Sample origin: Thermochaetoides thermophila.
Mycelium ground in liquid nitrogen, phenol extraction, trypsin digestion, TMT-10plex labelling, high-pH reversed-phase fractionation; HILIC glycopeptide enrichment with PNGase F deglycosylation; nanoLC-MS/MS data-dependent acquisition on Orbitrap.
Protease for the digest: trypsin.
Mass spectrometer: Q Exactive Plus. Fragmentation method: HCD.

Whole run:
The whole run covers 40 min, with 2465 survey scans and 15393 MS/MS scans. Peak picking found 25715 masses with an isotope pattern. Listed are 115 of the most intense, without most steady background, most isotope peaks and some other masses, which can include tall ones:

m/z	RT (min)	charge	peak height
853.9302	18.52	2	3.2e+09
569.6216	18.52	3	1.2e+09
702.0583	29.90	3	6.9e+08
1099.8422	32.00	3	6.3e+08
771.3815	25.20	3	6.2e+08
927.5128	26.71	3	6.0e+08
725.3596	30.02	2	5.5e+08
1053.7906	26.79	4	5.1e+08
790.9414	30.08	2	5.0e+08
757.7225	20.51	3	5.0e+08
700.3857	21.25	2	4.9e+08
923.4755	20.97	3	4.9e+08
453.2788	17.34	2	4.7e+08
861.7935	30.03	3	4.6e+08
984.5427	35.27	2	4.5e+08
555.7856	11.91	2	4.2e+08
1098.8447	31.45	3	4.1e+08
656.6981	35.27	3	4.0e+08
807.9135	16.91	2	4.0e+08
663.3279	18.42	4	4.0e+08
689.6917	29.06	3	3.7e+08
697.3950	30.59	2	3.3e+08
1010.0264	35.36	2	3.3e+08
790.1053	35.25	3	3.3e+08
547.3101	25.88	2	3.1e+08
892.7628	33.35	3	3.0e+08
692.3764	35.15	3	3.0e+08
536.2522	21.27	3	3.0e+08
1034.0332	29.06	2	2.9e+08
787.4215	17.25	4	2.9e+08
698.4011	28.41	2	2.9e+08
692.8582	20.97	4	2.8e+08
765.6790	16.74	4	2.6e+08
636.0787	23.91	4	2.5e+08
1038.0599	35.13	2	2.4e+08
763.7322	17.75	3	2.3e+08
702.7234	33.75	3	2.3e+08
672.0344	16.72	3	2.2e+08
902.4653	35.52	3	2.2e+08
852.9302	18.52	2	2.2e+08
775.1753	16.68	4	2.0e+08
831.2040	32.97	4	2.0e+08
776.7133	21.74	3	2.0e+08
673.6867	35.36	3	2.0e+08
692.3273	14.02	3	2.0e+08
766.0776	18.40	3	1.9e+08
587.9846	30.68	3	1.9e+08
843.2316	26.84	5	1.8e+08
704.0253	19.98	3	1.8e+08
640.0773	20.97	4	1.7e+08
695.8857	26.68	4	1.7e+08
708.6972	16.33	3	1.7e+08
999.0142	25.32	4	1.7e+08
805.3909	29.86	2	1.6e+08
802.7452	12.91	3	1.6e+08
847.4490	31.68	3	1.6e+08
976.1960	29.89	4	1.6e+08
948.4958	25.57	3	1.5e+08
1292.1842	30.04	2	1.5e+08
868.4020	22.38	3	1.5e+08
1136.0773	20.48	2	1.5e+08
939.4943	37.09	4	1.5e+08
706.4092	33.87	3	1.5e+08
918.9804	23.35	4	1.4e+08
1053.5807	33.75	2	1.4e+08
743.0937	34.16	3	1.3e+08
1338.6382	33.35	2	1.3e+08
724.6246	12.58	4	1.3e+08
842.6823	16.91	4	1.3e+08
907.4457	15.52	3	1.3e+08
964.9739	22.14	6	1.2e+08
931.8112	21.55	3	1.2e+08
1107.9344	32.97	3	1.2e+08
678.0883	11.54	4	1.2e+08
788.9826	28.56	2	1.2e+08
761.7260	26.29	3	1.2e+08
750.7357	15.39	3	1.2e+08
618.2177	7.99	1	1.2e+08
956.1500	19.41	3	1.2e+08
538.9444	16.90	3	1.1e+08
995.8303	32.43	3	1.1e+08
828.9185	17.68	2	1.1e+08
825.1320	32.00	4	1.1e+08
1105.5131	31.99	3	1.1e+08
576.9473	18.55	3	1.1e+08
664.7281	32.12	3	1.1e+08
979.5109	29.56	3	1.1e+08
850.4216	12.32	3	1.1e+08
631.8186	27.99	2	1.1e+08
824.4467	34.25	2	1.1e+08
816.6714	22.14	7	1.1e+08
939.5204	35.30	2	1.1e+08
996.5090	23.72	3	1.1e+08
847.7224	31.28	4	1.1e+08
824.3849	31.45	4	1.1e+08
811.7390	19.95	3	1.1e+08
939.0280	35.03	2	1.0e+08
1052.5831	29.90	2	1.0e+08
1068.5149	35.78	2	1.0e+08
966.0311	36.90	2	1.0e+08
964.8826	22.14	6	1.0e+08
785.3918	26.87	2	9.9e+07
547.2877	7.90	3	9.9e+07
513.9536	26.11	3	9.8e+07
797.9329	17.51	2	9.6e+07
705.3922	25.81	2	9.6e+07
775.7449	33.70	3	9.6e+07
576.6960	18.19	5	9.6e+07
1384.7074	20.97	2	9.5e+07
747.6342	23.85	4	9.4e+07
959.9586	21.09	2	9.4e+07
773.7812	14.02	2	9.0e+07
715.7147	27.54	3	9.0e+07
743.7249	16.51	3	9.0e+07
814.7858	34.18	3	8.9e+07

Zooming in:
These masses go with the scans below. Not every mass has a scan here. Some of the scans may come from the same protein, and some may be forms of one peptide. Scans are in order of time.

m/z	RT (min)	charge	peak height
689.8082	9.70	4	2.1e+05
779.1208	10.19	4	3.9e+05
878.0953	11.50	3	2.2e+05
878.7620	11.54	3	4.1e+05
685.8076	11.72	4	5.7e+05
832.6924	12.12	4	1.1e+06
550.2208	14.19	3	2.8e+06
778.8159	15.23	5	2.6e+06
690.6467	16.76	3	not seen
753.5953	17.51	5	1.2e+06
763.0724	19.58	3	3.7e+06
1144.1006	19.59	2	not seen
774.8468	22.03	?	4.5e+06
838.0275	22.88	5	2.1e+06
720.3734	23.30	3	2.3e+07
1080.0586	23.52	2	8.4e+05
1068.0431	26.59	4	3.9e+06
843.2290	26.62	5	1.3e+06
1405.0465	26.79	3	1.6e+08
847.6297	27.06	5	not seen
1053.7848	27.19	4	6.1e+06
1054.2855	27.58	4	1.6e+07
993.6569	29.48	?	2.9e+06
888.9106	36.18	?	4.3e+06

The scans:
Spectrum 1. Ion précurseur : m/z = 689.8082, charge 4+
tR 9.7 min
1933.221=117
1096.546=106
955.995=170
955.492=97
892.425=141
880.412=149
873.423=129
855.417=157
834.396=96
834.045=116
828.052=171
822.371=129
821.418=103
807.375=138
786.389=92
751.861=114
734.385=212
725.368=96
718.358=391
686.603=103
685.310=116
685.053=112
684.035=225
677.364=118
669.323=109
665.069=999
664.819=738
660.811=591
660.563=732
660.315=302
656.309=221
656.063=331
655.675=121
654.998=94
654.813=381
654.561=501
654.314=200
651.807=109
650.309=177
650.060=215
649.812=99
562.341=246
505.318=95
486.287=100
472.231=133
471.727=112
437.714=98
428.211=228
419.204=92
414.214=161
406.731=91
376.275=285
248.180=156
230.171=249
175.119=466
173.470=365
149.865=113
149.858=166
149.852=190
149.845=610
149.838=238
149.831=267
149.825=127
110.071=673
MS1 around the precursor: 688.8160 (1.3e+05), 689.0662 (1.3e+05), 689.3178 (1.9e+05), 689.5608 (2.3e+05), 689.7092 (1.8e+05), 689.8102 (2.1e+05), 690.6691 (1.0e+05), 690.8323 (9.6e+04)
Potential peptides:
1. [+229.1629]-EHSGGSAGTSGGGGGN[+0.9840]GSGM[+15.9949]SSGN[+0.9840]GEK[+229.1629] [tentative, 55%]
2. [+229.1629]-EHSGGSAGTSGGGGGNGSGM[+15.9949]SSGN[+0.9840]GEK[+229.1629] via the M+1 peak [doubtful, 15%]
Protein: CCR4-Not complex 3'-5'-exoribonuclease subunit Ccr4 (CTHT_0068500, G0SH31, Chaetomium thermophilum), if the peptide is right
Fragment matches, assuming the first:
110.07 → imm(H)
376.28 → y1+
230.17 → intact tag
562.34 → y3+
428.21 → b7++
734.39 → y5+
855.42 → b7+
677.36 → y4+
685.31 → precursor-H2O++++
821.42 → y6+
505.32 → y2+
419.20 → b7-H2O++

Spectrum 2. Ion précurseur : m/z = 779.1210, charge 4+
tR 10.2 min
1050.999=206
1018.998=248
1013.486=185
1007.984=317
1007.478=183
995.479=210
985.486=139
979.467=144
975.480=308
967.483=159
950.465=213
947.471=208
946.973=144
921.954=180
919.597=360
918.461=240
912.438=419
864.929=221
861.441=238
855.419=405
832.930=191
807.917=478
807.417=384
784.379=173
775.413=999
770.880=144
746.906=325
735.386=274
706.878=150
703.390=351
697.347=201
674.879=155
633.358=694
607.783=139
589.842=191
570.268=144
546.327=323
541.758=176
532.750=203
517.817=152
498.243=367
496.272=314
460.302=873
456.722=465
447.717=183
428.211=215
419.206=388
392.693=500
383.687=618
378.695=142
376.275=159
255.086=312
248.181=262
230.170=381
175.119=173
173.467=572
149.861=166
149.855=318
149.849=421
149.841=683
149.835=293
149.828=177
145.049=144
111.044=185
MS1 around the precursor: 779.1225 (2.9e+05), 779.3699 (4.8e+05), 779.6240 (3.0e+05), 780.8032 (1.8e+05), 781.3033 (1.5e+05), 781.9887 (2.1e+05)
Potential peptides:
1. [+229.1629]-EHSGGSAGTSGGGGGN[+0.9840]GSGM[+15.9949]SSGN[+0.9840]GEK[+229.1629]K[+229.1629] [confident, 98%]
Protein: CCR4-Not complex 3'-5'-exoribonuclease subunit Ccr4 (CTHT_0068500, G0SH31, Chaetomium thermophilum)
Fragment matches:
775.41 → y12-CH4SO++
460.30 → y4++
633.36 → y8++
383.69 → b6-H2O++
392.69 → b6++
807.92 → y12++ M+1
456.72 → b8++
912.44 → b8+
855.42 → b7+
419.21 → b7-H2O++
807.42 → y12++
230.17 → intact tag
498.24 → b9-H2O++
919.60 → y4+
703.39 → y10-CH4SO++
546.33 → y6++
1007.98 → y18++ M+1
496.27 → b2+
975.48 → y18-CH4SO++
735.39 → y10++
1019.00 → y19-CH4SO++
918.46 → y16-CH4SO++
864.93 → y13++
428.21 → b7++
950.47 → y16++
995.48 → b9-H2O+
1051.00 → y19++
697.35 → b5+
589.84 → y7++
832.93 → y13-CH4SO++
1013.49 → b9+
447.72 → b8-H2O++
1007.48 → y18++
921.95 → y15++
541.76 → b10-H2O++
784.38 → b6+
376.28 → y1+
674.88 → y9-CH4SO++
517.82 → y5++
706.88 → y9++
570.27 → b11-H2O++
985.49 → a9+
607.78 → b12++

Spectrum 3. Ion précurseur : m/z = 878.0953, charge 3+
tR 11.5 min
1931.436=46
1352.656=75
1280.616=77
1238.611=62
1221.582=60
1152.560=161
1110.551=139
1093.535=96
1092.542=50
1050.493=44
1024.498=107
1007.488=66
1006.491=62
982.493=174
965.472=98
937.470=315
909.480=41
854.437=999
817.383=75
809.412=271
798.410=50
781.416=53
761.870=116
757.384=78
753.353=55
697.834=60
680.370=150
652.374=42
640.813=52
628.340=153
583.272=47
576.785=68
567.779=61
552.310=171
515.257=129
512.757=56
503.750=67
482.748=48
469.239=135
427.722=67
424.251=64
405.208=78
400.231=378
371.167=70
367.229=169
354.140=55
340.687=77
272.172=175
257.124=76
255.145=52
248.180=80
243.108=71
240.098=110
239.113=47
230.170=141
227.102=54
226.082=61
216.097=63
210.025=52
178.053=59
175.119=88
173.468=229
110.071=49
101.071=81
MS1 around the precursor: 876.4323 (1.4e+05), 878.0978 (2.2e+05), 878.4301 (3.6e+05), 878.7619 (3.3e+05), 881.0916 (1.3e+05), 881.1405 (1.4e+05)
Potential peptides:
1. [+229.1629]-HGQQEQSQQNQQQPEIDQPR [confident, 99%]
Protein: Serine/threonine-protein kinase Tel1 (CTHT_0023400, G0S4S9, Chaetomium thermophilum)
Fragment matches:
854.44 → y7+
400.23 → y3+
937.47 → b6+
809.41 → b5+
272.17 → y2+
982.49 → y8+
552.31 → b3+
367.23 → b1+
1152.56 → b8+
628.34 → y5+
680.37 → b4+
230.17 → intact tag
1110.55 → y9+
469.24 → b6++
515.26 → y4+
761.87 → b11++
1024.50 → b7+
965.47 → y8-NH3+
1093.54 → y9-NH3+
175.12 → y1+
101.07 → imm(Q)
757.38 → y6+
405.21 → b5++
1280.62 → b9+
340.69 → b4++
257.12 → internal QQ
1352.66 → y11+
817.38 → b12-NH3++
243.11 → internal QN
371.17 → internal QQN
576.79 → b8++
427.72 → y7++
503.75 → b7-H2O++
1007.49 → b7-H2O+ M+1
424.25 → b2+
216.10 → internal QS
1238.61 → y10+
1006.49 → b7-H2O+
567.78 → b8-H2O++
697.83 → b10++
1221.58 → y10-NH3+
512.76 → b7++
753.35 → b11-NH3++
227.10 → internal PE
781.42 → a5+
255.15 → y2-NH3+
640.81 → b9++
1092.54 → y9-H2O+
110.07 → imm(H)
482.75 → y8-H2O++
583.27 → internal PEIDQ
652.37 → a4+
909.48 → a6+

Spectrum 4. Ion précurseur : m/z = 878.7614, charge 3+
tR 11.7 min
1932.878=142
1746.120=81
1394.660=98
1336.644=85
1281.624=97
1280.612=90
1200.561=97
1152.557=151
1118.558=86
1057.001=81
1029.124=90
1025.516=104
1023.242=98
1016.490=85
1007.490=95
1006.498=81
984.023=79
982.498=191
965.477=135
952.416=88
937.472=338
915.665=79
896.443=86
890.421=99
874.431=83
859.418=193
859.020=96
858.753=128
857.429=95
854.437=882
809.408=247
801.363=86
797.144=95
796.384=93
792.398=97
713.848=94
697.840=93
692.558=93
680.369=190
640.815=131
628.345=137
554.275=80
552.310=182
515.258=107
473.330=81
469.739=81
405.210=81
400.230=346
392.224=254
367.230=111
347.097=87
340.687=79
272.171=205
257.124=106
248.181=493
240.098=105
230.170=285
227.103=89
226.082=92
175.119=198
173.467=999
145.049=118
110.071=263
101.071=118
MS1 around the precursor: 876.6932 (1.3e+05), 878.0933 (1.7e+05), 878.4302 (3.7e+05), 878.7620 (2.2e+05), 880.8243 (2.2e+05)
Potential peptides:
1. [+229.1629]-HGQQEQSQQNQQQPEIDQPR via the M+2 peak [fairly confident, 85%]
2. [+229.1629]-HGQQEQSQQNQQ[+0.9840]QPEIDQPR via the M+1 peak [doubtful, 10%]
3. [+229.1629]-HGQQEQSQQNQ[+0.9840]QQPEIDQPR via the M+1 peak [doubtful, 5%]
Protein: Serine/threonine-protein kinase Tel1 (CTHT_0023400, G0S4S9, Chaetomium thermophilum)
Fragment matches, assuming the first:
854.44 → y7+
400.23 → y3+
937.47 → b6+
230.17 → intact tag
110.07 → imm(H)
809.41 → b5+
272.17 → y2+
175.12 → y1+
982.50 → y8+
680.37 → b4+
552.31 → b3+
1152.56 → b8+
628.35 → y5+
965.48 → y8-NH3+
640.82 → b9++
101.07 → imm(Q)
367.23 → b1+
515.26 → y4+
257.12 → internal QQ
1394.66 → b10+
1281.62 → b9+ M+1
697.84 → b10++
796.38 → y13-NH3++
1280.61 → b9+
227.10 → internal PE
405.21 → b5++
1006.50 → b7-H2O+
340.69 → b4++

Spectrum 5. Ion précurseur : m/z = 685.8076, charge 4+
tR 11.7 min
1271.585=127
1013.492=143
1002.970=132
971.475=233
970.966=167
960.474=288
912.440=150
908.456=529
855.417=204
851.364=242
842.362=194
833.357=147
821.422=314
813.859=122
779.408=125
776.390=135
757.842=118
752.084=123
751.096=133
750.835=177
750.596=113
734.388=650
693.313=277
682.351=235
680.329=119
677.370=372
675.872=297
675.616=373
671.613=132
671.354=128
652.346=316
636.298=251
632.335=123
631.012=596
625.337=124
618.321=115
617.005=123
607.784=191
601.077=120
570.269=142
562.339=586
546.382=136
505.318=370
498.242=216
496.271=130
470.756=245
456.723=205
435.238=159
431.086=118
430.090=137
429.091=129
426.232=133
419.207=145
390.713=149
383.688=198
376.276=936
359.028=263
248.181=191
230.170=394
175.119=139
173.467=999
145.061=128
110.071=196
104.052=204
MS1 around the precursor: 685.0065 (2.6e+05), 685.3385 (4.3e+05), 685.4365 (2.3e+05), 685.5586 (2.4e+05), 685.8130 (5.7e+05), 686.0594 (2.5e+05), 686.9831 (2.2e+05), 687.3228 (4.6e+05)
Compared with scan 2, the neutral mass is about 373.25 Da lighter. The peaks in common include that scan's b2+, b7+, b8+, b8++, b9+, b12++ and y1+.
Potential peptides:
1. [+229.1629]-EHSGGSAGTSGGGGGN[+0.9840]GSGMSSGN[+0.9840]GEK[+229.1629] [fairly confident, 95%]
Protein: CCR4-Not complex 3'-5'-exoribonuclease subunit Ccr4 (CTHT_0068500, G0SH31, Chaetomium thermophilum)
Fragment matches:
376.28 → y1+
734.39 → y5+
562.34 → y3+
908.46 → y7+
230.17 → intact tag
677.37 → y4+
505.32 → y2+
821.42 → y6+
693.31 → b15++
636.30 → b13++
851.36 → b19++
498.24 → b9-H2O++
456.72 → b8++
855.42 → b7+
104.05 → imm(M)
383.69 → b6-H2O++
110.07 → imm(H)
842.36 → b19-H2O++
607.78 → b12++
750.84 → b16++
912.44 → b8+
419.21 → b7-H2O++
1013.49 → b9+
570.27 → b11-H2O++
496.27 → b2+
145.06 → internal SG
1271.59 → b13+
813.86 → b18-H2O++

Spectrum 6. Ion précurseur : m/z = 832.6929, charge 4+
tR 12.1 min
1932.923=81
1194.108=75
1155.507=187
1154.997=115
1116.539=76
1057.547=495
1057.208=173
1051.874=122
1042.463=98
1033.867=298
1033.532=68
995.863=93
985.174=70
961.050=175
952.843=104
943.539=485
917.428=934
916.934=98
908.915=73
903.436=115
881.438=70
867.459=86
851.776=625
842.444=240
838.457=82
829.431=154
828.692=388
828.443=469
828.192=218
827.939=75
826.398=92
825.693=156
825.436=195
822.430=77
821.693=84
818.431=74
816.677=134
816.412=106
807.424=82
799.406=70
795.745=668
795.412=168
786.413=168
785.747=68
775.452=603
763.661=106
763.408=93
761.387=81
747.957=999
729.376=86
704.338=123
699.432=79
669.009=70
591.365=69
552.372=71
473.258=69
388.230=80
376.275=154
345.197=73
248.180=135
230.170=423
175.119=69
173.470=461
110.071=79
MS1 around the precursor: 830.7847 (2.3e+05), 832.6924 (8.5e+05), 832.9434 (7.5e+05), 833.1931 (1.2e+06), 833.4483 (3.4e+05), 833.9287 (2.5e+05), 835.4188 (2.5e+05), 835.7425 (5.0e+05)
Potential peptides:
1. [+229.1629]-N[+0.9840]QQQSSSSSSRPSQNPPK[+229.1629]PAPSSQK[+229.1629] [confident, 98%]
Protein: Putative signal recognition particle protein (CTHT_0006870, G0RYJ0, Chaetomium thermophilum)
Fragment matches:
747.96 → y10++
917.43 → b15++
795.75 → b18+++
851.78 → b20+++
775.45 → y5+
943.54 → y7+
828.44 → precursor-NH3++++
230.17 → intact tag
828.69 → precursor-NH3++++ M+1
828.19 → precursor-H2O++++
961.05 → y14++
376.28 → y1+
704.34 → b11++
903.44 → b6+
816.41 → b5+
729.38 → b4+
388.23 → y5++
699.43 → y9++
345.20 → b1+
908.92 → b15-NH3++
552.37 → internal PPK[+229.1629]
473.26 → b2+
591.37 → y3+

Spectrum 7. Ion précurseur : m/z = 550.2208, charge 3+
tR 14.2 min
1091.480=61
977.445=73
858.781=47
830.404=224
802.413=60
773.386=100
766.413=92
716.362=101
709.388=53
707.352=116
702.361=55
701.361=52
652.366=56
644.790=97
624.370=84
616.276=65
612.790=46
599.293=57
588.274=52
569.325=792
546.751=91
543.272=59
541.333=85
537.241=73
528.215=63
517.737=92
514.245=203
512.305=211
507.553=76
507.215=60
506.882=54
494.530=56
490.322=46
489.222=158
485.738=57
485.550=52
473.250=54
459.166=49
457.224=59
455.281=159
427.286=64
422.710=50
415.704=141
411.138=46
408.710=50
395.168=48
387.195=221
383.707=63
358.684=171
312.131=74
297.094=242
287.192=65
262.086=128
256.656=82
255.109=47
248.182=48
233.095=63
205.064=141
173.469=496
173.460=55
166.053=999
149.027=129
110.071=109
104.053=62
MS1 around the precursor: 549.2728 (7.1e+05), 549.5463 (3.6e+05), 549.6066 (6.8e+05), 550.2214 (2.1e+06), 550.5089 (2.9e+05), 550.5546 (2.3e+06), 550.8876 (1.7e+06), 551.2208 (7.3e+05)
Potential peptides: no reliable match

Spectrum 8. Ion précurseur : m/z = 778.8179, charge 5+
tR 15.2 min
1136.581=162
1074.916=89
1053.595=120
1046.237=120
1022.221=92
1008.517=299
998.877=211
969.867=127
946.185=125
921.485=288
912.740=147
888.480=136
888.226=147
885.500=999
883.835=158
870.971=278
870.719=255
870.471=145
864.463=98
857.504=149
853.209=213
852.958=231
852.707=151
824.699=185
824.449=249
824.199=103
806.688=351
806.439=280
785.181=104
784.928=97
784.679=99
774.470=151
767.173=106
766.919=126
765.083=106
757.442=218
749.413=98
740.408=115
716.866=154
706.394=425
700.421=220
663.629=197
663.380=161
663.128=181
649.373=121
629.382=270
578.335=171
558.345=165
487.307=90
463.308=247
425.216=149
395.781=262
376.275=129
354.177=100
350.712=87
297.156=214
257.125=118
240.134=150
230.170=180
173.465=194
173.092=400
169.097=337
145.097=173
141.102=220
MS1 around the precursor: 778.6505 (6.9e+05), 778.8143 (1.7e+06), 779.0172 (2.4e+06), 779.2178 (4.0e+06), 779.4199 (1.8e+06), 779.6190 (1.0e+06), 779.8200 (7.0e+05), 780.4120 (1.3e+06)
Potential peptides:
1. TAAPAANASAASAADK[+229.1629]PK[+229.1629]DQDASEESADGK[+229.1629]K[+229.1629] [tentative, 60%]
Protein: Uncharacterized protein (CTHT_0021640, G0S3L0, Chaetomium thermophilum), if the peptide is right
Fragment matches:
173.09 → b2+
395.78 → y3++
230.17 → intact tag
145.10 → a2+
883.84 → y16+++
376.28 → y1+
740.41 → y10++
1022.22 → y21+++
1074.92 → y23+++

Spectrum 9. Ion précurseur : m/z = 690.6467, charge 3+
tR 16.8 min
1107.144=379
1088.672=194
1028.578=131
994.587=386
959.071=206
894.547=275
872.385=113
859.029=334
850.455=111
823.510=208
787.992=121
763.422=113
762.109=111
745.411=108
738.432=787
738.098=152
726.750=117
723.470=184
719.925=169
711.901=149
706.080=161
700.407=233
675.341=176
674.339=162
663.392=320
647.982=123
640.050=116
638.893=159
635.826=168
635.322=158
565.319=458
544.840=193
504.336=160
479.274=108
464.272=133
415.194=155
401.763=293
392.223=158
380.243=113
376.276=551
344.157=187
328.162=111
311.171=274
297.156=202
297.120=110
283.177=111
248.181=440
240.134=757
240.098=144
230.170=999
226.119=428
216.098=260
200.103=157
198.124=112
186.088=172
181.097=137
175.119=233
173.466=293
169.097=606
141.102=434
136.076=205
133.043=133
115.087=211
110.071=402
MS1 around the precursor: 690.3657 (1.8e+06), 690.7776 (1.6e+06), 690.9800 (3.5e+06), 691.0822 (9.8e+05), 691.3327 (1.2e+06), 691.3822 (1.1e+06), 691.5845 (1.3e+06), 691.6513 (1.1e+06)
Potential peptides:
1. [+229.1629]-DFTVSAM[+15.9949]HGDM[+15.9949]DQAQR [tentative, 60%]
Protein: ATP-dependent RNA helicase eIF4A (CTHT_0067210, G0SGQ7, Chaetomium thermophilum), if the peptide is right
Fragment matches:
230.17 → intact tag
565.32 → a3+
110.07 → imm(H)
175.12 → y1+
464.27 → a2+
872.39 → y8-CH4SO+
850.46 → b6+

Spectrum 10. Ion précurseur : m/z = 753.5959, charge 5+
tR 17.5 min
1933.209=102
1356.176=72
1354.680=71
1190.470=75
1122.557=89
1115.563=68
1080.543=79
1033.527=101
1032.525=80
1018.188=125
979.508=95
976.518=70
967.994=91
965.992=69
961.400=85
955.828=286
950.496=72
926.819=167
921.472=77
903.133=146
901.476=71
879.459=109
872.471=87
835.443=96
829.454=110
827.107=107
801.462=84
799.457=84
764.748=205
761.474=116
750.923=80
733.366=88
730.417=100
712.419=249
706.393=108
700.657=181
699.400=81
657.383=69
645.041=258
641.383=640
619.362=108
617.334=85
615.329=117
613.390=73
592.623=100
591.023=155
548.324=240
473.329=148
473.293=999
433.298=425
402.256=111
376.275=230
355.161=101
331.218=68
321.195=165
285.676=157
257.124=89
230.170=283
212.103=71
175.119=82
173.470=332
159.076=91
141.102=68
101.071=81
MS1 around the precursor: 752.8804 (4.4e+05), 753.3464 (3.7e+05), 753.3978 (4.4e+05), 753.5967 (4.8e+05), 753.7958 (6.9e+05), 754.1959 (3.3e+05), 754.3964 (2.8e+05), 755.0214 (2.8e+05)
Potential peptides:
1. [+229.1629]-TAAPAAN[+0.9840]ASAASAADK[+229.1629]PK[+229.1629]DQDASEESADGK[+229.1629] via the M+1 peak [tentative, 50%]
2. [+229.1629]-TAAPAANASAASAADK[+229.1629]PK[+229.1629]DQDASEESADGK[+229.1629] via the M+2 peak [doubtful, 35%]
Protein: Uncharacterized protein (CTHT_0021640, G0S3L0, Chaetomium thermophilum)
Fragment matches, assuming the first:
473.29 → b3+
641.38 → b5+
433.30 → y2+
955.83 → y22+++
230.17 → intact tag
712.42 → b6+
548.32 → y3+
376.28 → y1+
764.75 → y15+++
926.82 → y21+++
903.13 → y20+++
402.26 → b2+
879.46 → y19+++
619.36 → y4+
706.39 → y5+
355.16 → internal PAAN[+0.9840]
835.44 → y6+
979.51 → y23+++
967.99 → y14++
159.08 → internal AS
1122.56 → y9+
101.07 → imm(Q)
613.39 → a5+
331.22 → b1+

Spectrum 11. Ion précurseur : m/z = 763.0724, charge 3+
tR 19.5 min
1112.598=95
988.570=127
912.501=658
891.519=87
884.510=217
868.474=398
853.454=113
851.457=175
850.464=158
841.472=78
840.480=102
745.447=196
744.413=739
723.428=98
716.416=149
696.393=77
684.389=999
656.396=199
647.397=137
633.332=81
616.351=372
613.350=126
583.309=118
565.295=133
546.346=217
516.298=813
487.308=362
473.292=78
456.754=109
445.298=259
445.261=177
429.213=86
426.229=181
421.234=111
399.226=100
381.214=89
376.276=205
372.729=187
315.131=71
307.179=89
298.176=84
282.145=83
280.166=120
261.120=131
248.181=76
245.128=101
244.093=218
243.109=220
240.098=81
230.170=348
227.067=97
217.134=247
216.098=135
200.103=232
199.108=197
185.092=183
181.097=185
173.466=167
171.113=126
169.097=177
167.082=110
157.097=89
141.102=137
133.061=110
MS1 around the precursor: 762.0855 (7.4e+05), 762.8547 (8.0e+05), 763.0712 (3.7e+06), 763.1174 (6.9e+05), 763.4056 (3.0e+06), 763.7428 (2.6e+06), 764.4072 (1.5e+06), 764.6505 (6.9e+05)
Potential peptides:
1. K[+229.1629]EEQPAPTVTTTITTGAAQN [fairly confident, 90%]
Protein: Uncharacterized protein (CTHT_0021640, G0S3L0, Chaetomium thermophilum)
Fragment matches:
744.41 → b4+
912.50 → b6+
616.35 → b3+
487.31 → b2+
230.17 → intact tag
200.10 → internal GAA
243.11 → y2-H2O+
244.09 → y2-NH3+
884.51 → a6+
716.42 → a4+
261.12 → y2+
280.17 → internal PTV-H2O
421.23 → b5++
133.06 → y1+
456.75 → b6++
399.23 → internal PTVT
298.18 → internal PTV
315.13 → y3-NH3+

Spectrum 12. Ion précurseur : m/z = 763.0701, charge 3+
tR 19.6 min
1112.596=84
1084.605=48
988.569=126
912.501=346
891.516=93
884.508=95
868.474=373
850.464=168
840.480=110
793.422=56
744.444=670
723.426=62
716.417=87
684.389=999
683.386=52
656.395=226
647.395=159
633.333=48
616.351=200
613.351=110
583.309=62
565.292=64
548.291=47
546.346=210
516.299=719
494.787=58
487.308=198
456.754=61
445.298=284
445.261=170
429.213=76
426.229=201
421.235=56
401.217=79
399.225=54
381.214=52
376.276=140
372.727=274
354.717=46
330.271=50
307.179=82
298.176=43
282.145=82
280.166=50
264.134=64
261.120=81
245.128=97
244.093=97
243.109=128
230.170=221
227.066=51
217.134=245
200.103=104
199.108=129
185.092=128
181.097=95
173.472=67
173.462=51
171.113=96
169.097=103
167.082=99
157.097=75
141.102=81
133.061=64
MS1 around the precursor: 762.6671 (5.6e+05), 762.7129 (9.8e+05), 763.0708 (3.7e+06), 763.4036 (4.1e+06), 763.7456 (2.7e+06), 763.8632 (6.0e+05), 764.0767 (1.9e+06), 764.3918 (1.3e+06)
The same precursor as scan 11 and at about the same time. Recurring here: scan 11's b2+, b3+, b5++, b6+, b6++, y1+ and y2+.
Potential peptides:
1. K[+229.1629]EEQPAPTVTTTITTGAAQN [tentative, 55%]
2. [+229.1629]-KEEQPAPTVTTTITTGAAQN [doubtful, 25%]
Protein: Uncharacterized protein (CTHT_0021640, G0S3L0, Chaetomium thermophilum), if the peptide is right
Fragment matches, assuming the first:
912.50 → b6+
230.17 → intact tag
616.35 → b3+
487.31 → b2+
243.11 → y2-H2O+
244.09 → y2-NH3+
884.51 → a6+
261.12 → y2+
133.06 → y1+
456.75 → b6++
421.24 → b5++
330.27 → a1+

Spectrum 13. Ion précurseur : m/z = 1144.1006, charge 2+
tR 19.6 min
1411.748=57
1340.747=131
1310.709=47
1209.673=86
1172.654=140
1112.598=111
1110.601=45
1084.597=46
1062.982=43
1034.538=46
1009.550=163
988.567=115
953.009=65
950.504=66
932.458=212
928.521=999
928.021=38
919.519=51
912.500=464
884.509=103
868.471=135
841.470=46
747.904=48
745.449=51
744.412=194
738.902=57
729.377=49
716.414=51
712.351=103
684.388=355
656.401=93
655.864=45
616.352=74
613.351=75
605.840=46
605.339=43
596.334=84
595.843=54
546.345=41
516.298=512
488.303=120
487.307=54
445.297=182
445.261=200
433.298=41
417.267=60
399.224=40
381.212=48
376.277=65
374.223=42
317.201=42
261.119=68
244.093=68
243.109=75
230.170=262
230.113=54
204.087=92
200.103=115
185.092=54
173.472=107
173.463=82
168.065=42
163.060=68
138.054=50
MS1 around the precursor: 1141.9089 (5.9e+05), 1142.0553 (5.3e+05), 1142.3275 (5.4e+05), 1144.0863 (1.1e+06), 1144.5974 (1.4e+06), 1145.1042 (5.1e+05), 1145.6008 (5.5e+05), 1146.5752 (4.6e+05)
Same neutral mass as scan 11, at another charge and at about the same time. Shared peaks include scan 11's b2+, b3+, b4+, b6+ and y2+.
Potential peptides:
1. K[+229.1629]EEQPAPTVTTTITTGAAQN [tentative, 60%]
2. [+229.1629]-KEEQPAPTVTTTITTGAAQN [doubtful, 35%]
Protein: Uncharacterized protein (CTHT_0021640, G0S3L0, Chaetomium thermophilum)
Fragment matches, assuming the first:
912.50 → b6+
230.17 → intact tag
744.41 → b4+
1009.55 → b7+
200.10 → internal GAA
884.51 → a6+
1209.67 → b9+
243.11 → y2-H2O+
616.35 → b3+
244.09 → y2-NH3+
261.12 → y2+
1411.75 → b11+
230.11 → internal TGA
487.31 → b2+
716.41 → a4+
747.90 → b12-H2O++
1310.71 → b10+
841.47 → b5+
1110.60 → b8+
655.86 → b10++
399.22 → internal PTVT

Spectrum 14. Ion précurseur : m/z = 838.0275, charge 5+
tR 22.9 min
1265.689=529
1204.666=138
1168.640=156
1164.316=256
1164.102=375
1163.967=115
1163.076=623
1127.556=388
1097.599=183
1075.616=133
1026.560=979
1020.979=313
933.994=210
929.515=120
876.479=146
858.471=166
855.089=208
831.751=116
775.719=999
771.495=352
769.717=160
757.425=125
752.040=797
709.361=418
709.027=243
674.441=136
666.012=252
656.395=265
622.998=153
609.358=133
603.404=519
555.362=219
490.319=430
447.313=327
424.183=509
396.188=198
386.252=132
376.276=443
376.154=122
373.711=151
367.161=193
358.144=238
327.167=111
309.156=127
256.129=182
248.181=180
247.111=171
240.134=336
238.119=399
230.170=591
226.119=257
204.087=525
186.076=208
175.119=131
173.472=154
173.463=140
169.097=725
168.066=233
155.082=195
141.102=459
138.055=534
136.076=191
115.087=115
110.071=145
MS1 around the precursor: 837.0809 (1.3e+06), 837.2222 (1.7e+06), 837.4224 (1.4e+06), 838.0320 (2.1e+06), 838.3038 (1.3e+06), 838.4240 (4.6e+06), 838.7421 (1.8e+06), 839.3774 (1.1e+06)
Potential peptides:
1. [+229.1629]-LHEHFASIK[+229.1629]DDDEEEAPASAAAQPAAPATSDIVAPR [confident, 99%]
Protein: Probable 26S proteasome regulatory subunit p27 (CTHT_0053980, G0SBL2, Chaetomium thermophilum)
Fragment matches:
775.72 → b16+++
1026.56 → y10+
752.04 → b15+++
1163.08 → b16++
230.17 → intact tag
1265.69 → y13+
709.36 → b14+++ M+1
238.12 → internal PAS-H2O
1127.56 → b15++
240.13 → internal APA
666.01 → b13+++
709.03 → b14+++
555.36 → y5+
933.99 → b12++
1097.60 → y11+
256.13 → internal PAS
858.47 → y8+
1168.64 → y12+
623.00 → b12+++
373.71 → b4++
876.48 → b11++
110.07 → imm(H)
609.36 → b3+
175.12 → y1+
757.43 → y7+
929.52 → y9+
831.75 → b18+++
327.17 → internal APAS

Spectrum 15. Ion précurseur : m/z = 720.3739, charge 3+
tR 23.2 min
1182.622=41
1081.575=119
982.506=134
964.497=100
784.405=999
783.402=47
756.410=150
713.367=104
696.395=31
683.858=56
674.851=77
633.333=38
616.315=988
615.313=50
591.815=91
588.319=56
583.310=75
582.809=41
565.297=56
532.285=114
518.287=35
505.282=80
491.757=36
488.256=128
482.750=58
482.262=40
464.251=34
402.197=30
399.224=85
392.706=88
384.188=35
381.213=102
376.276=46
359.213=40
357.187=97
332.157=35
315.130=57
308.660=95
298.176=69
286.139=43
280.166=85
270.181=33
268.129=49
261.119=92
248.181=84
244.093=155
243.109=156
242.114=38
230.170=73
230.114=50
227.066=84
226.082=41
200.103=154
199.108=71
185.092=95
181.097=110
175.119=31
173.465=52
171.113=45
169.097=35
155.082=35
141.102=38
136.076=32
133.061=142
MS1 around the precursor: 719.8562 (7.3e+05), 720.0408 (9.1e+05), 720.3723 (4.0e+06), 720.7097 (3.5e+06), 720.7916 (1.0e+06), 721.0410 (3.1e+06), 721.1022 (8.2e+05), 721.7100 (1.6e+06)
Compared with scan 11, this peptide measures about 128.10 Da lighter. Recurring here: scan 11's y1+ and y2+. Moved by the same mass: that scan's b2+ to 359.21 (b1+ here), b3+ to 488.26 (b2+ here), b4+ to 616.32 (b3+ here), b6+ to 784.41 (b5+ here).
Potential peptides:
1. [+229.1629]-EEQPAPTVTTTITTGAAQN [confident, 99%]
Protein: Uncharacterized protein (CTHT_0021640, G0S3L0, Chaetomium thermophilum)
Fragment matches:
784.41 → b5+
616.32 → b3+
243.11 → y2-H2O+
244.09 → y2-NH3+
200.10 → internal AQ
756.41 → a5+
133.06 → y1+
982.51 → b7+
488.26 → b2+
1081.58 → b8+
181.10 → internal PT-H2O
713.37 → b4+
964.50 → b7-H2O+
261.12 → y2+
280.17 → internal PTV-H2O
399.22 → internal PTVT
230.17 → intact tag
199.11 → internal PT
298.18 → internal PTV
315.13 → y3-NH3+
588.32 → a3+
230.11 → internal TGA
171.11 → internal PT-CO
1182.62 → b9+
359.21 → b1+
141.10 → internal PA-CO
169.10 → internal PA
332.16 → y3+

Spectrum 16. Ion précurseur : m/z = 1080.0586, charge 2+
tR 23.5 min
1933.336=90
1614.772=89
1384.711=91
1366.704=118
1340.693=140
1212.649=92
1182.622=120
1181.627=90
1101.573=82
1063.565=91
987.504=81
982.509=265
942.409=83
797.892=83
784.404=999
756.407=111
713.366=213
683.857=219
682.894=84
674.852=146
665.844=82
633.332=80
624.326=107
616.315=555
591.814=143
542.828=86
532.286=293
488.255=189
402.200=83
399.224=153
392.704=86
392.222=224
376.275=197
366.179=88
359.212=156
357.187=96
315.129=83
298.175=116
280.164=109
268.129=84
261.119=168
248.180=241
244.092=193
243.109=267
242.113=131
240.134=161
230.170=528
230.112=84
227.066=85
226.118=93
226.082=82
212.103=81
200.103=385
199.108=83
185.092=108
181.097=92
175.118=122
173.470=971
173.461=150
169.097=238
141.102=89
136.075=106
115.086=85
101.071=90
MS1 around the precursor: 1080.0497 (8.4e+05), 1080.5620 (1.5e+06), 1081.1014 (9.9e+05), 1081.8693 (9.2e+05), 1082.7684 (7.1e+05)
Same neutral mass as scan 15, in a different charge state and at about the same time. Shared peaks include scan 15's b1+, b2+, b3+, b4+, b5+, b7+, b9+ and y2+.
Potential peptides:
1. [+229.1629]-EEQPAPTVTTTITTGAAQN [confident, 99%]
Protein: Uncharacterized protein (CTHT_0021640, G0S3L0, Chaetomium thermophilum)
Fragment matches:
784.40 → b5+
616.32 → b3+
230.17 → intact tag
200.10 → internal GAA
243.11 → y2-H2O+
982.51 → b7+
713.37 → b4+
244.09 → y2-NH3+
488.26 → b2+
261.12 → y2+
359.21 → b1+
399.22 → internal PTVT
1182.62 → b9+
1366.70 → b11-H2O+
298.18 → internal PTV
756.41 → a5+
280.16 → internal PTV-H2O
1063.57 → b8-H2O+
1384.71 → b11+
101.07 → imm(Q)
230.11 → internal TGA
315.13 → y3-NH3+
212.10 → internal TGA-H2O

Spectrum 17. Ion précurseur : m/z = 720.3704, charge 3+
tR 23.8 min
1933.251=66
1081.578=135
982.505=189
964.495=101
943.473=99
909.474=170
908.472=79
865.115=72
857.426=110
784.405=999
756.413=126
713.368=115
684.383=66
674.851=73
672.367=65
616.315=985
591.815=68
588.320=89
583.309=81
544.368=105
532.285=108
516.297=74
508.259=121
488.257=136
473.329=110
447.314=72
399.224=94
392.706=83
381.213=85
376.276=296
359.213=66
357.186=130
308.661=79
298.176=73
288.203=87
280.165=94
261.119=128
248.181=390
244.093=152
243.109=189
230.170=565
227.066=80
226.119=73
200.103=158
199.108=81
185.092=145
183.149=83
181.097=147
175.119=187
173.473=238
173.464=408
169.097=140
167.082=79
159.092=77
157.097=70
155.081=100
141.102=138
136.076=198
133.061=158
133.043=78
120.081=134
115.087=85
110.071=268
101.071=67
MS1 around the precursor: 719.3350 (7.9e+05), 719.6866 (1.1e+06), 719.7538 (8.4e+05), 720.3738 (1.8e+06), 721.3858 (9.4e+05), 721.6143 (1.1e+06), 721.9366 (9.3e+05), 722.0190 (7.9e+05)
Same precursor as scan 15. Shared peaks include that scan's b2+, b3+, b4+, b5+, b7+, b8+, y1+ and y2+.
Potential peptides:
1. [+229.1629]-EEQPAPTVTTTITTGAAQN [confident, 99%]
Protein: Uncharacterized protein (CTHT_0021640, G0S3L0, Chaetomium thermophilum)
Fragment matches:
784.41 → b5+
616.32 → b3+
230.17 → intact tag
243.11 → y2-H2O+
982.51 → b7+
200.10 → internal GAA
133.06 → y1+
244.09 → y2-NH3+
488.26 → b2+
1081.58 → b8+
261.12 → y2+
756.41 → a5+
713.37 → b4+
964.50 → b7-H2O+
280.17 → internal PTV-H2O
399.22 → internal PTVT
588.32 → a3+
298.18 → internal PTV
101.07 → imm(Q)
359.21 → b1+

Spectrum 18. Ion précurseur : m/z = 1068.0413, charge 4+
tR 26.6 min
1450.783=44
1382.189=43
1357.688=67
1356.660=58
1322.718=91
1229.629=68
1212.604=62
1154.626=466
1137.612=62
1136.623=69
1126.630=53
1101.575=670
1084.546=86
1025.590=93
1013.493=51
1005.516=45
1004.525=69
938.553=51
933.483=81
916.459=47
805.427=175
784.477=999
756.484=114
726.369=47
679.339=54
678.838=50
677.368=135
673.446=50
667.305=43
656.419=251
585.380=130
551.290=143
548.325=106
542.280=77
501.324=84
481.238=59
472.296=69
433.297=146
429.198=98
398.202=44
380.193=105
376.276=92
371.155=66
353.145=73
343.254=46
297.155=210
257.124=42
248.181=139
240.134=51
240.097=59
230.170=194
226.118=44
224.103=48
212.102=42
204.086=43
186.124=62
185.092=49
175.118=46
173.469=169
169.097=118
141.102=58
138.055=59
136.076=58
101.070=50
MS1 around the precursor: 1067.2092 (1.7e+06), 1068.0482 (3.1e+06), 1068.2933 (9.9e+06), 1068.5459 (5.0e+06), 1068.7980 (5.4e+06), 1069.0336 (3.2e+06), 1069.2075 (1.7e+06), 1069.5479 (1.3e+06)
Potential peptides:
1. [+229.1629]-LELAQPGSEPAQTTPTTEITTTQSAEQQPAQQED[+57.0215]K[+229.1629] [leaning, 80%]
2. [+229.1629]-LELAQPGSEPAQTTPTTEITTTQSAEQQPAQQE[+57.0215]DK[+229.1629] [doubtful, 5%]
Protein: Uncharacterized protein (CTHT_0021640, G0S3L0, Chaetomium thermophilum)
Fragment matches, assuming the first:
784.48 → b5+
1101.58 → y7+
1154.63 → b9+
656.42 → b4+
297.16 → internal AQP
230.17 → intact tag
805.43 → y4+
551.29 → y7++
677.37 → y3+
585.38 → b3+
169.10 → internal PA
756.48 → a5+
548.33 → y2+
429.20 → internal PTTE
1025.59 → b8+
376.28 → y1+
1322.72 → b11+
1084.55 → y7-NH3+
933.48 → y5+
542.28 → y7-H2O++
472.30 → b2+
1004.53 → y6+
1136.62 → b9-H2O+
1229.63 → y8+
1357.69 → y9+
371.16 → internal PGSE
1137.61 → b9-NH3+
1212.60 → y8-NH3+
141.10 → internal PA-CO
1126.63 → a9+
938.55 → b7+
101.07 → imm(Q)
916.46 → y5-NH3+
343.25 → b1+
398.20 → internal PAQT
226.12 → internal QP
1450.78 → b12+
257.12 → internal QQ

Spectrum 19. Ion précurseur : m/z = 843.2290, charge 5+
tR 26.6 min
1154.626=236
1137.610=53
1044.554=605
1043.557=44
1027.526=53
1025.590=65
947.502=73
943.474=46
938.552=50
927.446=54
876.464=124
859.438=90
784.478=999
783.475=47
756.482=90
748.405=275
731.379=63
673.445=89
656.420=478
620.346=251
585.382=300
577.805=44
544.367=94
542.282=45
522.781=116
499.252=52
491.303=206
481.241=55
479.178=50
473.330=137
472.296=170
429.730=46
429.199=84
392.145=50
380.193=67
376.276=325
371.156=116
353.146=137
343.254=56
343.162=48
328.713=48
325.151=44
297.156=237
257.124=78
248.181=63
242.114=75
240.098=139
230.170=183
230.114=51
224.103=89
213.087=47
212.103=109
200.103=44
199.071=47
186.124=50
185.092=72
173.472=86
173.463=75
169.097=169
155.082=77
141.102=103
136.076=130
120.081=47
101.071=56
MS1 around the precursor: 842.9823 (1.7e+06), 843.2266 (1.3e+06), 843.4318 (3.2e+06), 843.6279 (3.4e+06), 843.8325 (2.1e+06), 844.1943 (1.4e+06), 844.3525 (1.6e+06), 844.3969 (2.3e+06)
Potential peptides:
1. [+229.1629]-LELAQPGSEPAQTTPTTEITTTQSAEQQPAQQEDK[+229.1629] [fairly confident, 90%]
Protein: Uncharacterized protein (CTHT_0021640, G0S3L0, Chaetomium thermophilum)
Fragment matches:
784.48 → b5+
1044.55 → y7+
656.42 → b4+
376.28 → y1+
585.38 → b3+
748.41 → y4+
620.35 → y3+
297.16 → internal AQP
1154.63 → b9+
491.30 → y2+
230.17 → intact tag
472.30 → b2+
169.10 → internal PA
876.46 → y5+
522.78 → y7++
371.16 → internal PGSE
212.10 → internal QT-H2O
141.10 → internal PA-CO
859.44 → y5-NH3+
756.48 → a5+
224.10 → internal PGS-H2O
429.20 → internal PTTE
257.12 → internal QQ
155.08 → internal PG
242.11 → internal PGS
947.50 → y6+
1025.59 → b8+
731.38 → y4-NH3+
101.07 → imm(Q)
343.25 → b1+
1027.53 → y7-NH3+
1137.61 → b9-NH3+
499.25 → internal PAQTT
230.11 → internal QT
938.55 → b7+
429.73 → y5-H2O++
542.28 → internal PTTEI
200.10 → internal AQ
577.81 → y8-H2O++

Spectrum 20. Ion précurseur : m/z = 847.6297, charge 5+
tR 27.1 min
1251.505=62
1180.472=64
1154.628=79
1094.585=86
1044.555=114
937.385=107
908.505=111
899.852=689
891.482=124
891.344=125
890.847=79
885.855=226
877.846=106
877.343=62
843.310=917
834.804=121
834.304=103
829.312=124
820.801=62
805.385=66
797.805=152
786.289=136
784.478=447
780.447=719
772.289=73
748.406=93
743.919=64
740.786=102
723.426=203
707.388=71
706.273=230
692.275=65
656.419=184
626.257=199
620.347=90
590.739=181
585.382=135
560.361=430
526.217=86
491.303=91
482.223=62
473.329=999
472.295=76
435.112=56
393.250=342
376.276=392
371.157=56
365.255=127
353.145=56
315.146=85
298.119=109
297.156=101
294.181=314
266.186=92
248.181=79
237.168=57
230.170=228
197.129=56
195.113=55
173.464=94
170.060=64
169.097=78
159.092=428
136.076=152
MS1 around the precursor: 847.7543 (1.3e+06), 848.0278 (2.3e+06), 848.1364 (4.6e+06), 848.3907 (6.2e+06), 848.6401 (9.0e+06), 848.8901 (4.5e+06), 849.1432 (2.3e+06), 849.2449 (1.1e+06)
Potential peptides:
1. [+229.1629]-LELAQPGSEPAQTTPTTEITTTQSAEQQPAQQEDK[+229.1629] + a sodium ion in place of a proton (+21.982 Da) (site open) [tentative, 40%]
Protein: Uncharacterized protein (CTHT_0021640, G0S3L0, Chaetomium thermophilum), if the peptide is right
Fragment matches:
784.48 → b5+
376.28 → y1+
230.17 → intact tag
656.42 → b4+
585.38 → b3+
1044.56 → y7+
748.41 → y4+
491.30 → y2+
620.35 → y3+
1154.63 → b9+
472.30 → b2+
805.39 → y12++

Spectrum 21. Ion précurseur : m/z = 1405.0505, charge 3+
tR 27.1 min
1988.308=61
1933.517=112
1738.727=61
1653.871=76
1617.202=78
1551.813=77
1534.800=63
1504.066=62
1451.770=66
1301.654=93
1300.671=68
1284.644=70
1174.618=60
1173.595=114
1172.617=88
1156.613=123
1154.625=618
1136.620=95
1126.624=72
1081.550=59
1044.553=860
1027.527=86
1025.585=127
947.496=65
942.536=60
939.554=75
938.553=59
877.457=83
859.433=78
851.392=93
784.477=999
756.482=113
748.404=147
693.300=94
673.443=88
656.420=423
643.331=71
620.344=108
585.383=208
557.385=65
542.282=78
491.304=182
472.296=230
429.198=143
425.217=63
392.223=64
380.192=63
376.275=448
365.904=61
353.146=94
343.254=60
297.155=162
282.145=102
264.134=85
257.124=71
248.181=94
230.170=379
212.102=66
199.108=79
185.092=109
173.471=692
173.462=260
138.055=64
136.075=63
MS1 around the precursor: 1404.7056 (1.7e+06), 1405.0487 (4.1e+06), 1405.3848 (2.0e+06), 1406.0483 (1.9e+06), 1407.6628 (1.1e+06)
Potential peptides:
1. [+229.1629]-LELAQPGSEPAQTTPTTEITTTQSAEQQPAQQEDK[+229.1629] via the M+1 peak [leaning, 80%]
2. [+229.1629]-LELAQPGSEPAQ[+0.9840]TTPTTEITTTQSAEQQPAQQEDK[+229.1629] [doubtful, 5%]
3. [+229.1629]-LELAQPGSEPAQTTPTTEITTTQSAEQQ[+0.9840]PAQQEDK[+229.1629] [doubtful, 5%]
Protein: Uncharacterized protein (CTHT_0021640, G0S3L0, Chaetomium thermophilum)
Fragment matches, assuming the first:
784.48 → b5+
1044.55 → y7+
1154.63 → b9+
376.28 → y1+
656.42 → b4+
230.17 → intact tag
472.30 → b2+
585.38 → b3+
491.30 → y2+
297.16 → internal AQP
748.40 → y4+
429.20 → internal PTTE
1025.59 → b8+
756.48 → a5+
620.34 → y3+
1136.62 → b9-H2O+
1172.62 → y8+
1027.53 → y7-NH3+
199.11 → internal TP
542.28 → internal PTTEI
859.43 → y5-NH3+
1551.81 → b13+
939.55 → b7+ M+1
1126.62 → a9+
257.12 → internal QQ
643.33 → internal PTTEIT
1300.67 → y9+
557.39 → a3+
947.50 → y6+
425.22 → internal QQPA
1534.80 → b13-NH3+
343.25 → b1+
938.55 → b7+

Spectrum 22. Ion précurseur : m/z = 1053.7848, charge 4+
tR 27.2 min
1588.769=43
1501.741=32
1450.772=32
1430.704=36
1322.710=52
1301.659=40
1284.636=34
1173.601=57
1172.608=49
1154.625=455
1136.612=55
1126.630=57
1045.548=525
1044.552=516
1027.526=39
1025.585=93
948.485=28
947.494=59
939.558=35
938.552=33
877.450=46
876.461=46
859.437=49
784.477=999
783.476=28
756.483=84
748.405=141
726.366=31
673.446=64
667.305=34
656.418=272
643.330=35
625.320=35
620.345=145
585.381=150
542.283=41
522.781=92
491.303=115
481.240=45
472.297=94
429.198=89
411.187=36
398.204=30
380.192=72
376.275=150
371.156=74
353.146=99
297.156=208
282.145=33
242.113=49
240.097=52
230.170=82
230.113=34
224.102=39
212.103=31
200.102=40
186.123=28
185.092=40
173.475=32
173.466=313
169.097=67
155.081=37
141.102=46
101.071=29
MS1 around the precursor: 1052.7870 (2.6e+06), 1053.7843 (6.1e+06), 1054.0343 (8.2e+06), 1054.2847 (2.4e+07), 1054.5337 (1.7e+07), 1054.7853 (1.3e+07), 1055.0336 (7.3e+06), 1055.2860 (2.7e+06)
The same neutral mass as scan 19, at another charge. Shared peaks include scan 19's y1+, y2+, y3+, y4+, y5+, y6+, y7+ and y7++.
Potential peptides:
1. [+229.1629]-LELAQPGSEPAQTTPTTEITTTQSAEQQPAQQEDK[+229.1629] [confident, 99%]
Protein: Uncharacterized protein (CTHT_0021640, G0S3L0, Chaetomium thermophilum)
Fragment matches:
784.48 → b5+
1045.55 → y7+ M+1
1044.55 → y7+
1154.63 → b9+
656.42 → b4+
297.16 → internal AQP
376.28 → y1+
585.38 → b3+
620.35 → y3+
748.41 → y4+
491.30 → y2+
472.30 → b2+
1025.59 → b8+
522.78 → y7++
429.20 → internal PTTE
756.48 → a5+
230.17 → intact tag
371.16 → internal PGSE
169.10 → internal PA
947.49 → y6+
1126.63 → a9+
1136.61 → b9-H2O+
1322.71 → b11+
859.44 → y5-NH3+
242.11 → internal PGS
1172.61 → y8+
876.46 → y5+
141.10 → internal PA-CO
542.28 → internal PTTEI
200.10 → internal AQ
224.10 → internal PGS-H2O
1027.53 → y7-NH3+
155.08 → internal PG
939.56 → b7+ M+1
643.33 → internal PTTEIT
230.11 → internal QT
938.55 → b7+
1450.77 → b12+
212.10 → internal QT-H2O
398.20 → internal PAQT
101.07 → imm(Q)

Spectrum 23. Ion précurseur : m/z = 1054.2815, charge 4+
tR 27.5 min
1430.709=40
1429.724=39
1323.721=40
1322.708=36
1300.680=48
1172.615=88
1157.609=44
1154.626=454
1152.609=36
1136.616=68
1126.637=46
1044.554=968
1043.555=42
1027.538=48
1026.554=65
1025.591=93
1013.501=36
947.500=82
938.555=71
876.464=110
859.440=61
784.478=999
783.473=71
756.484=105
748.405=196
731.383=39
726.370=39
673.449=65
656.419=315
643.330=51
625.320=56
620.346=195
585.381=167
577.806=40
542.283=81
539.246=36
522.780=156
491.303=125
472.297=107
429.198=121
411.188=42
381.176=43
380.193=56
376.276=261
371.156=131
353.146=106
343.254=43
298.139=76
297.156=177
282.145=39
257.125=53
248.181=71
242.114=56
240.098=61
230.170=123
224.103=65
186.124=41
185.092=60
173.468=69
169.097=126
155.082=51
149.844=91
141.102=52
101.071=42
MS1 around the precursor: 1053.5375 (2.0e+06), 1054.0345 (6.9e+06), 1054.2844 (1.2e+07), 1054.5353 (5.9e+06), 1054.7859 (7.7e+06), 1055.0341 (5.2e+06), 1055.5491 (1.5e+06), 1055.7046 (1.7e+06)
Potential peptides:
1. [+229.1629]-LELAQPGSEPAQTTPTTEITTTQ[+0.9840]SAEQQPAQQEDK[+229.1629] via the M+1 peak [tentative, 45%]
2. [+229.1629]-LELAQPGSEPAQ[+0.9840]TTPTTEITTTQSAEQQPAQQEDK[+229.1629] via the M+1 peak [tentative, 40%]
Protein: Uncharacterized protein (CTHT_0021640, G0S3L0, Chaetomium thermophilum)
Fragment matches, assuming the first:
784.48 → b5+
1044.55 → y7+
1154.63 → b9+
656.42 → b4+
376.28 → y1+
748.41 → y4+
620.35 → y3+
297.16 → internal AQP
585.38 → b3+
522.78 → y7++
371.16 → internal PGSE
169.10 → internal PA
491.30 → y2+
230.17 → intact tag
429.20 → internal PTTE
876.46 → y5+
472.30 → b2+
756.48 → a5+
1025.59 → b8+
1172.62 → y8+
947.50 → y6+
542.28 → internal PTTEI
298.14 → internal EPA
938.56 → b7+
1136.62 → b9-H2O+
224.10 → internal PGS-H2O
859.44 → y5-NH3+
242.11 → internal PGS
257.13 → internal QQ
141.10 → internal PA-CO
643.33 → internal PTTEIT
155.08 → internal PG
1300.68 → y9+
1126.64 → a9+
343.25 → b1+
101.07 → imm(Q)
577.81 → y8-H2O++
1323.72 → b11+ M+1
731.38 → y4-NH3+
1429.72 → y10+
1322.71 → b11+
539.25 → internal PGSEPA

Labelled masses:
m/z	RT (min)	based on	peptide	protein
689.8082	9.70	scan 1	[+229.1629]-EHSGGSAGTSGGGGGN[+0.9840]GSGM[+15.9949]SSGN[+0.9840]GEK[+229.1629] (uncertain)	CCR4-Not complex 3'-5'-exoribonuclease subunit Ccr4 (G0SH31), if the peptide is right
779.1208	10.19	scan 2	[+229.1629]-EHSGGSAGTSGGGGGN[+0.9840]GSGM[+15.9949]SSGN[+0.9840]GEK[+229.1629]K[+229.1629]	CCR4-Not complex 3'-5'-exoribonuclease subunit Ccr4 (G0SH31)
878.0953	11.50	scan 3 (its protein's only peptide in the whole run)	[+229.1629]-HGQQEQSQQNQQQPEIDQPR	Serine/threonine-protein kinase Tel1 (G0S4S9) (rests on one peptide)
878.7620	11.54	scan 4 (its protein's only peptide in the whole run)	[+229.1629]-HGQQEQSQQNQQQPEIDQPR via the M+2 peak	Serine/threonine-protein kinase Tel1 (G0S4S9) (rests on one peptide)
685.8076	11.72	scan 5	[+229.1629]-EHSGGSAGTSGGGGGN[+0.9840]GSGMSSGN[+0.9840]GEK[+229.1629]	CCR4-Not complex 3'-5'-exoribonuclease subunit Ccr4 (G0SH31)
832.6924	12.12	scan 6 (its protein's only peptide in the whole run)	[+229.1629]-N[+0.9840]QQQSSSSSSRPSQNPPK[+229.1629]PAPSSQK[+229.1629]	Putative signal recognition particle protein (G0RYJ0) (rests on one peptide)
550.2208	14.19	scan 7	unlabelled	-
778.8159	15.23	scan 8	TAAPAANASAASAADK[+229.1629]PK[+229.1629]DQDASEESADGK[+229.1629]K[+229.1629] (uncertain)	Uncharacterized protein (G0S3L0), if the peptide is right
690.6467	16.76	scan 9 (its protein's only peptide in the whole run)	[+229.1629]-DFTVSAM[+15.9949]HGDM[+15.9949]DQAQR (uncertain)	ATP-dependent RNA helicase eIF4A (G0SGQ7), if the peptide is right (rests on one peptide)
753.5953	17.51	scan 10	[+229.1629]-TAAPAAN[+0.9840]ASAASAADK[+229.1629]PK[+229.1629]DQDASEESADGK[+229.1629] via the M+1 peak (uncertain)	Uncharacterized protein (G0S3L0)
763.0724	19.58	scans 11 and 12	K[+229.1629]EEQPAPTVTTTITTGAAQN	Uncharacterized protein (G0S3L0)
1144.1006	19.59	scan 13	K[+229.1629]EEQPAPTVTTTITTGAAQN (site uncertain)	Uncharacterized protein (G0S3L0)
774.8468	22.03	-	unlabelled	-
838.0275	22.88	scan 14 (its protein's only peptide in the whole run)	[+229.1629]-LHEHFASIK[+229.1629]DDDEEEAPASAAAQPAAPATSDIVAPR	Probable 26S proteasome regulatory subunit p27 (G0SBL2) (rests on one peptide)
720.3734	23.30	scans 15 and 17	[+229.1629]-EEQPAPTVTTTITTGAAQN	Uncharacterized protein (G0S3L0)
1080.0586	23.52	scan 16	[+229.1629]-EEQPAPTVTTTITTGAAQN	Uncharacterized protein (G0S3L0)
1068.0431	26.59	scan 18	[+229.1629]-LELAQPGSEPAQTTPTTEITTTQSAEQQPAQQED[+57.0215]K[+229.1629] (site uncertain)	Uncharacterized protein (G0S3L0)
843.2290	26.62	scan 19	[+229.1629]-LELAQPGSEPAQTTPTTEITTTQSAEQQPAQQEDK[+229.1629]	Uncharacterized protein (G0S3L0)
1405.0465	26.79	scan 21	[+229.1629]-LELAQPGSEPAQTTPTTEITTTQSAEQQPAQQEDK[+229.1629] via the M+1 peak (uncertain)	Uncharacterized protein (G0S3L0)
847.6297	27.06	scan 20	[+229.1629]-LELAQPGSEPAQTTPTTEITTTQSAEQQPAQQEDK[+229.1629] and a sodium ion in place of a proton (+21.982 Da), position not fixed by the fragments (only a guess)	Uncharacterized protein (G0S3L0), if the peptide is right
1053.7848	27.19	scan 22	[+229.1629]-LELAQPGSEPAQTTPTTEITTTQSAEQQPAQQEDK[+229.1629]	Uncharacterized protein (G0S3L0)
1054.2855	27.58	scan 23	[+229.1629]-LELAQPGSEPAQTTPTTEITTTQ[+0.9840]SAEQQPAQQEDK[+229.1629] via the M+1 peak (uncertain)	Uncharacterized protein (G0S3L0)
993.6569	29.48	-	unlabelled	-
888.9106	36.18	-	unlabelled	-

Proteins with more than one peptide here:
- Scans 2 and 5: 2 peptides of CCR4-Not complex 3'-5'-exoribonuclease subunit Ccr4 (CTHT_0068500, G0SH31, Chaetomium thermophilum). These scans cover residues 810-837 of its 839 residues. Scan 1 may belong here too.
- Scans 10, 11, 13, 15, 16, 17, 18, 19, 21, 22 and 23: 4 peptides of Uncharacterized protein (CTHT_0021640, G0S3L0, Chaetomium thermophilum). These scans cover residues 12-76 and 149-168 of its 168 residues. Scans 8, 12 and 20 may belong here too.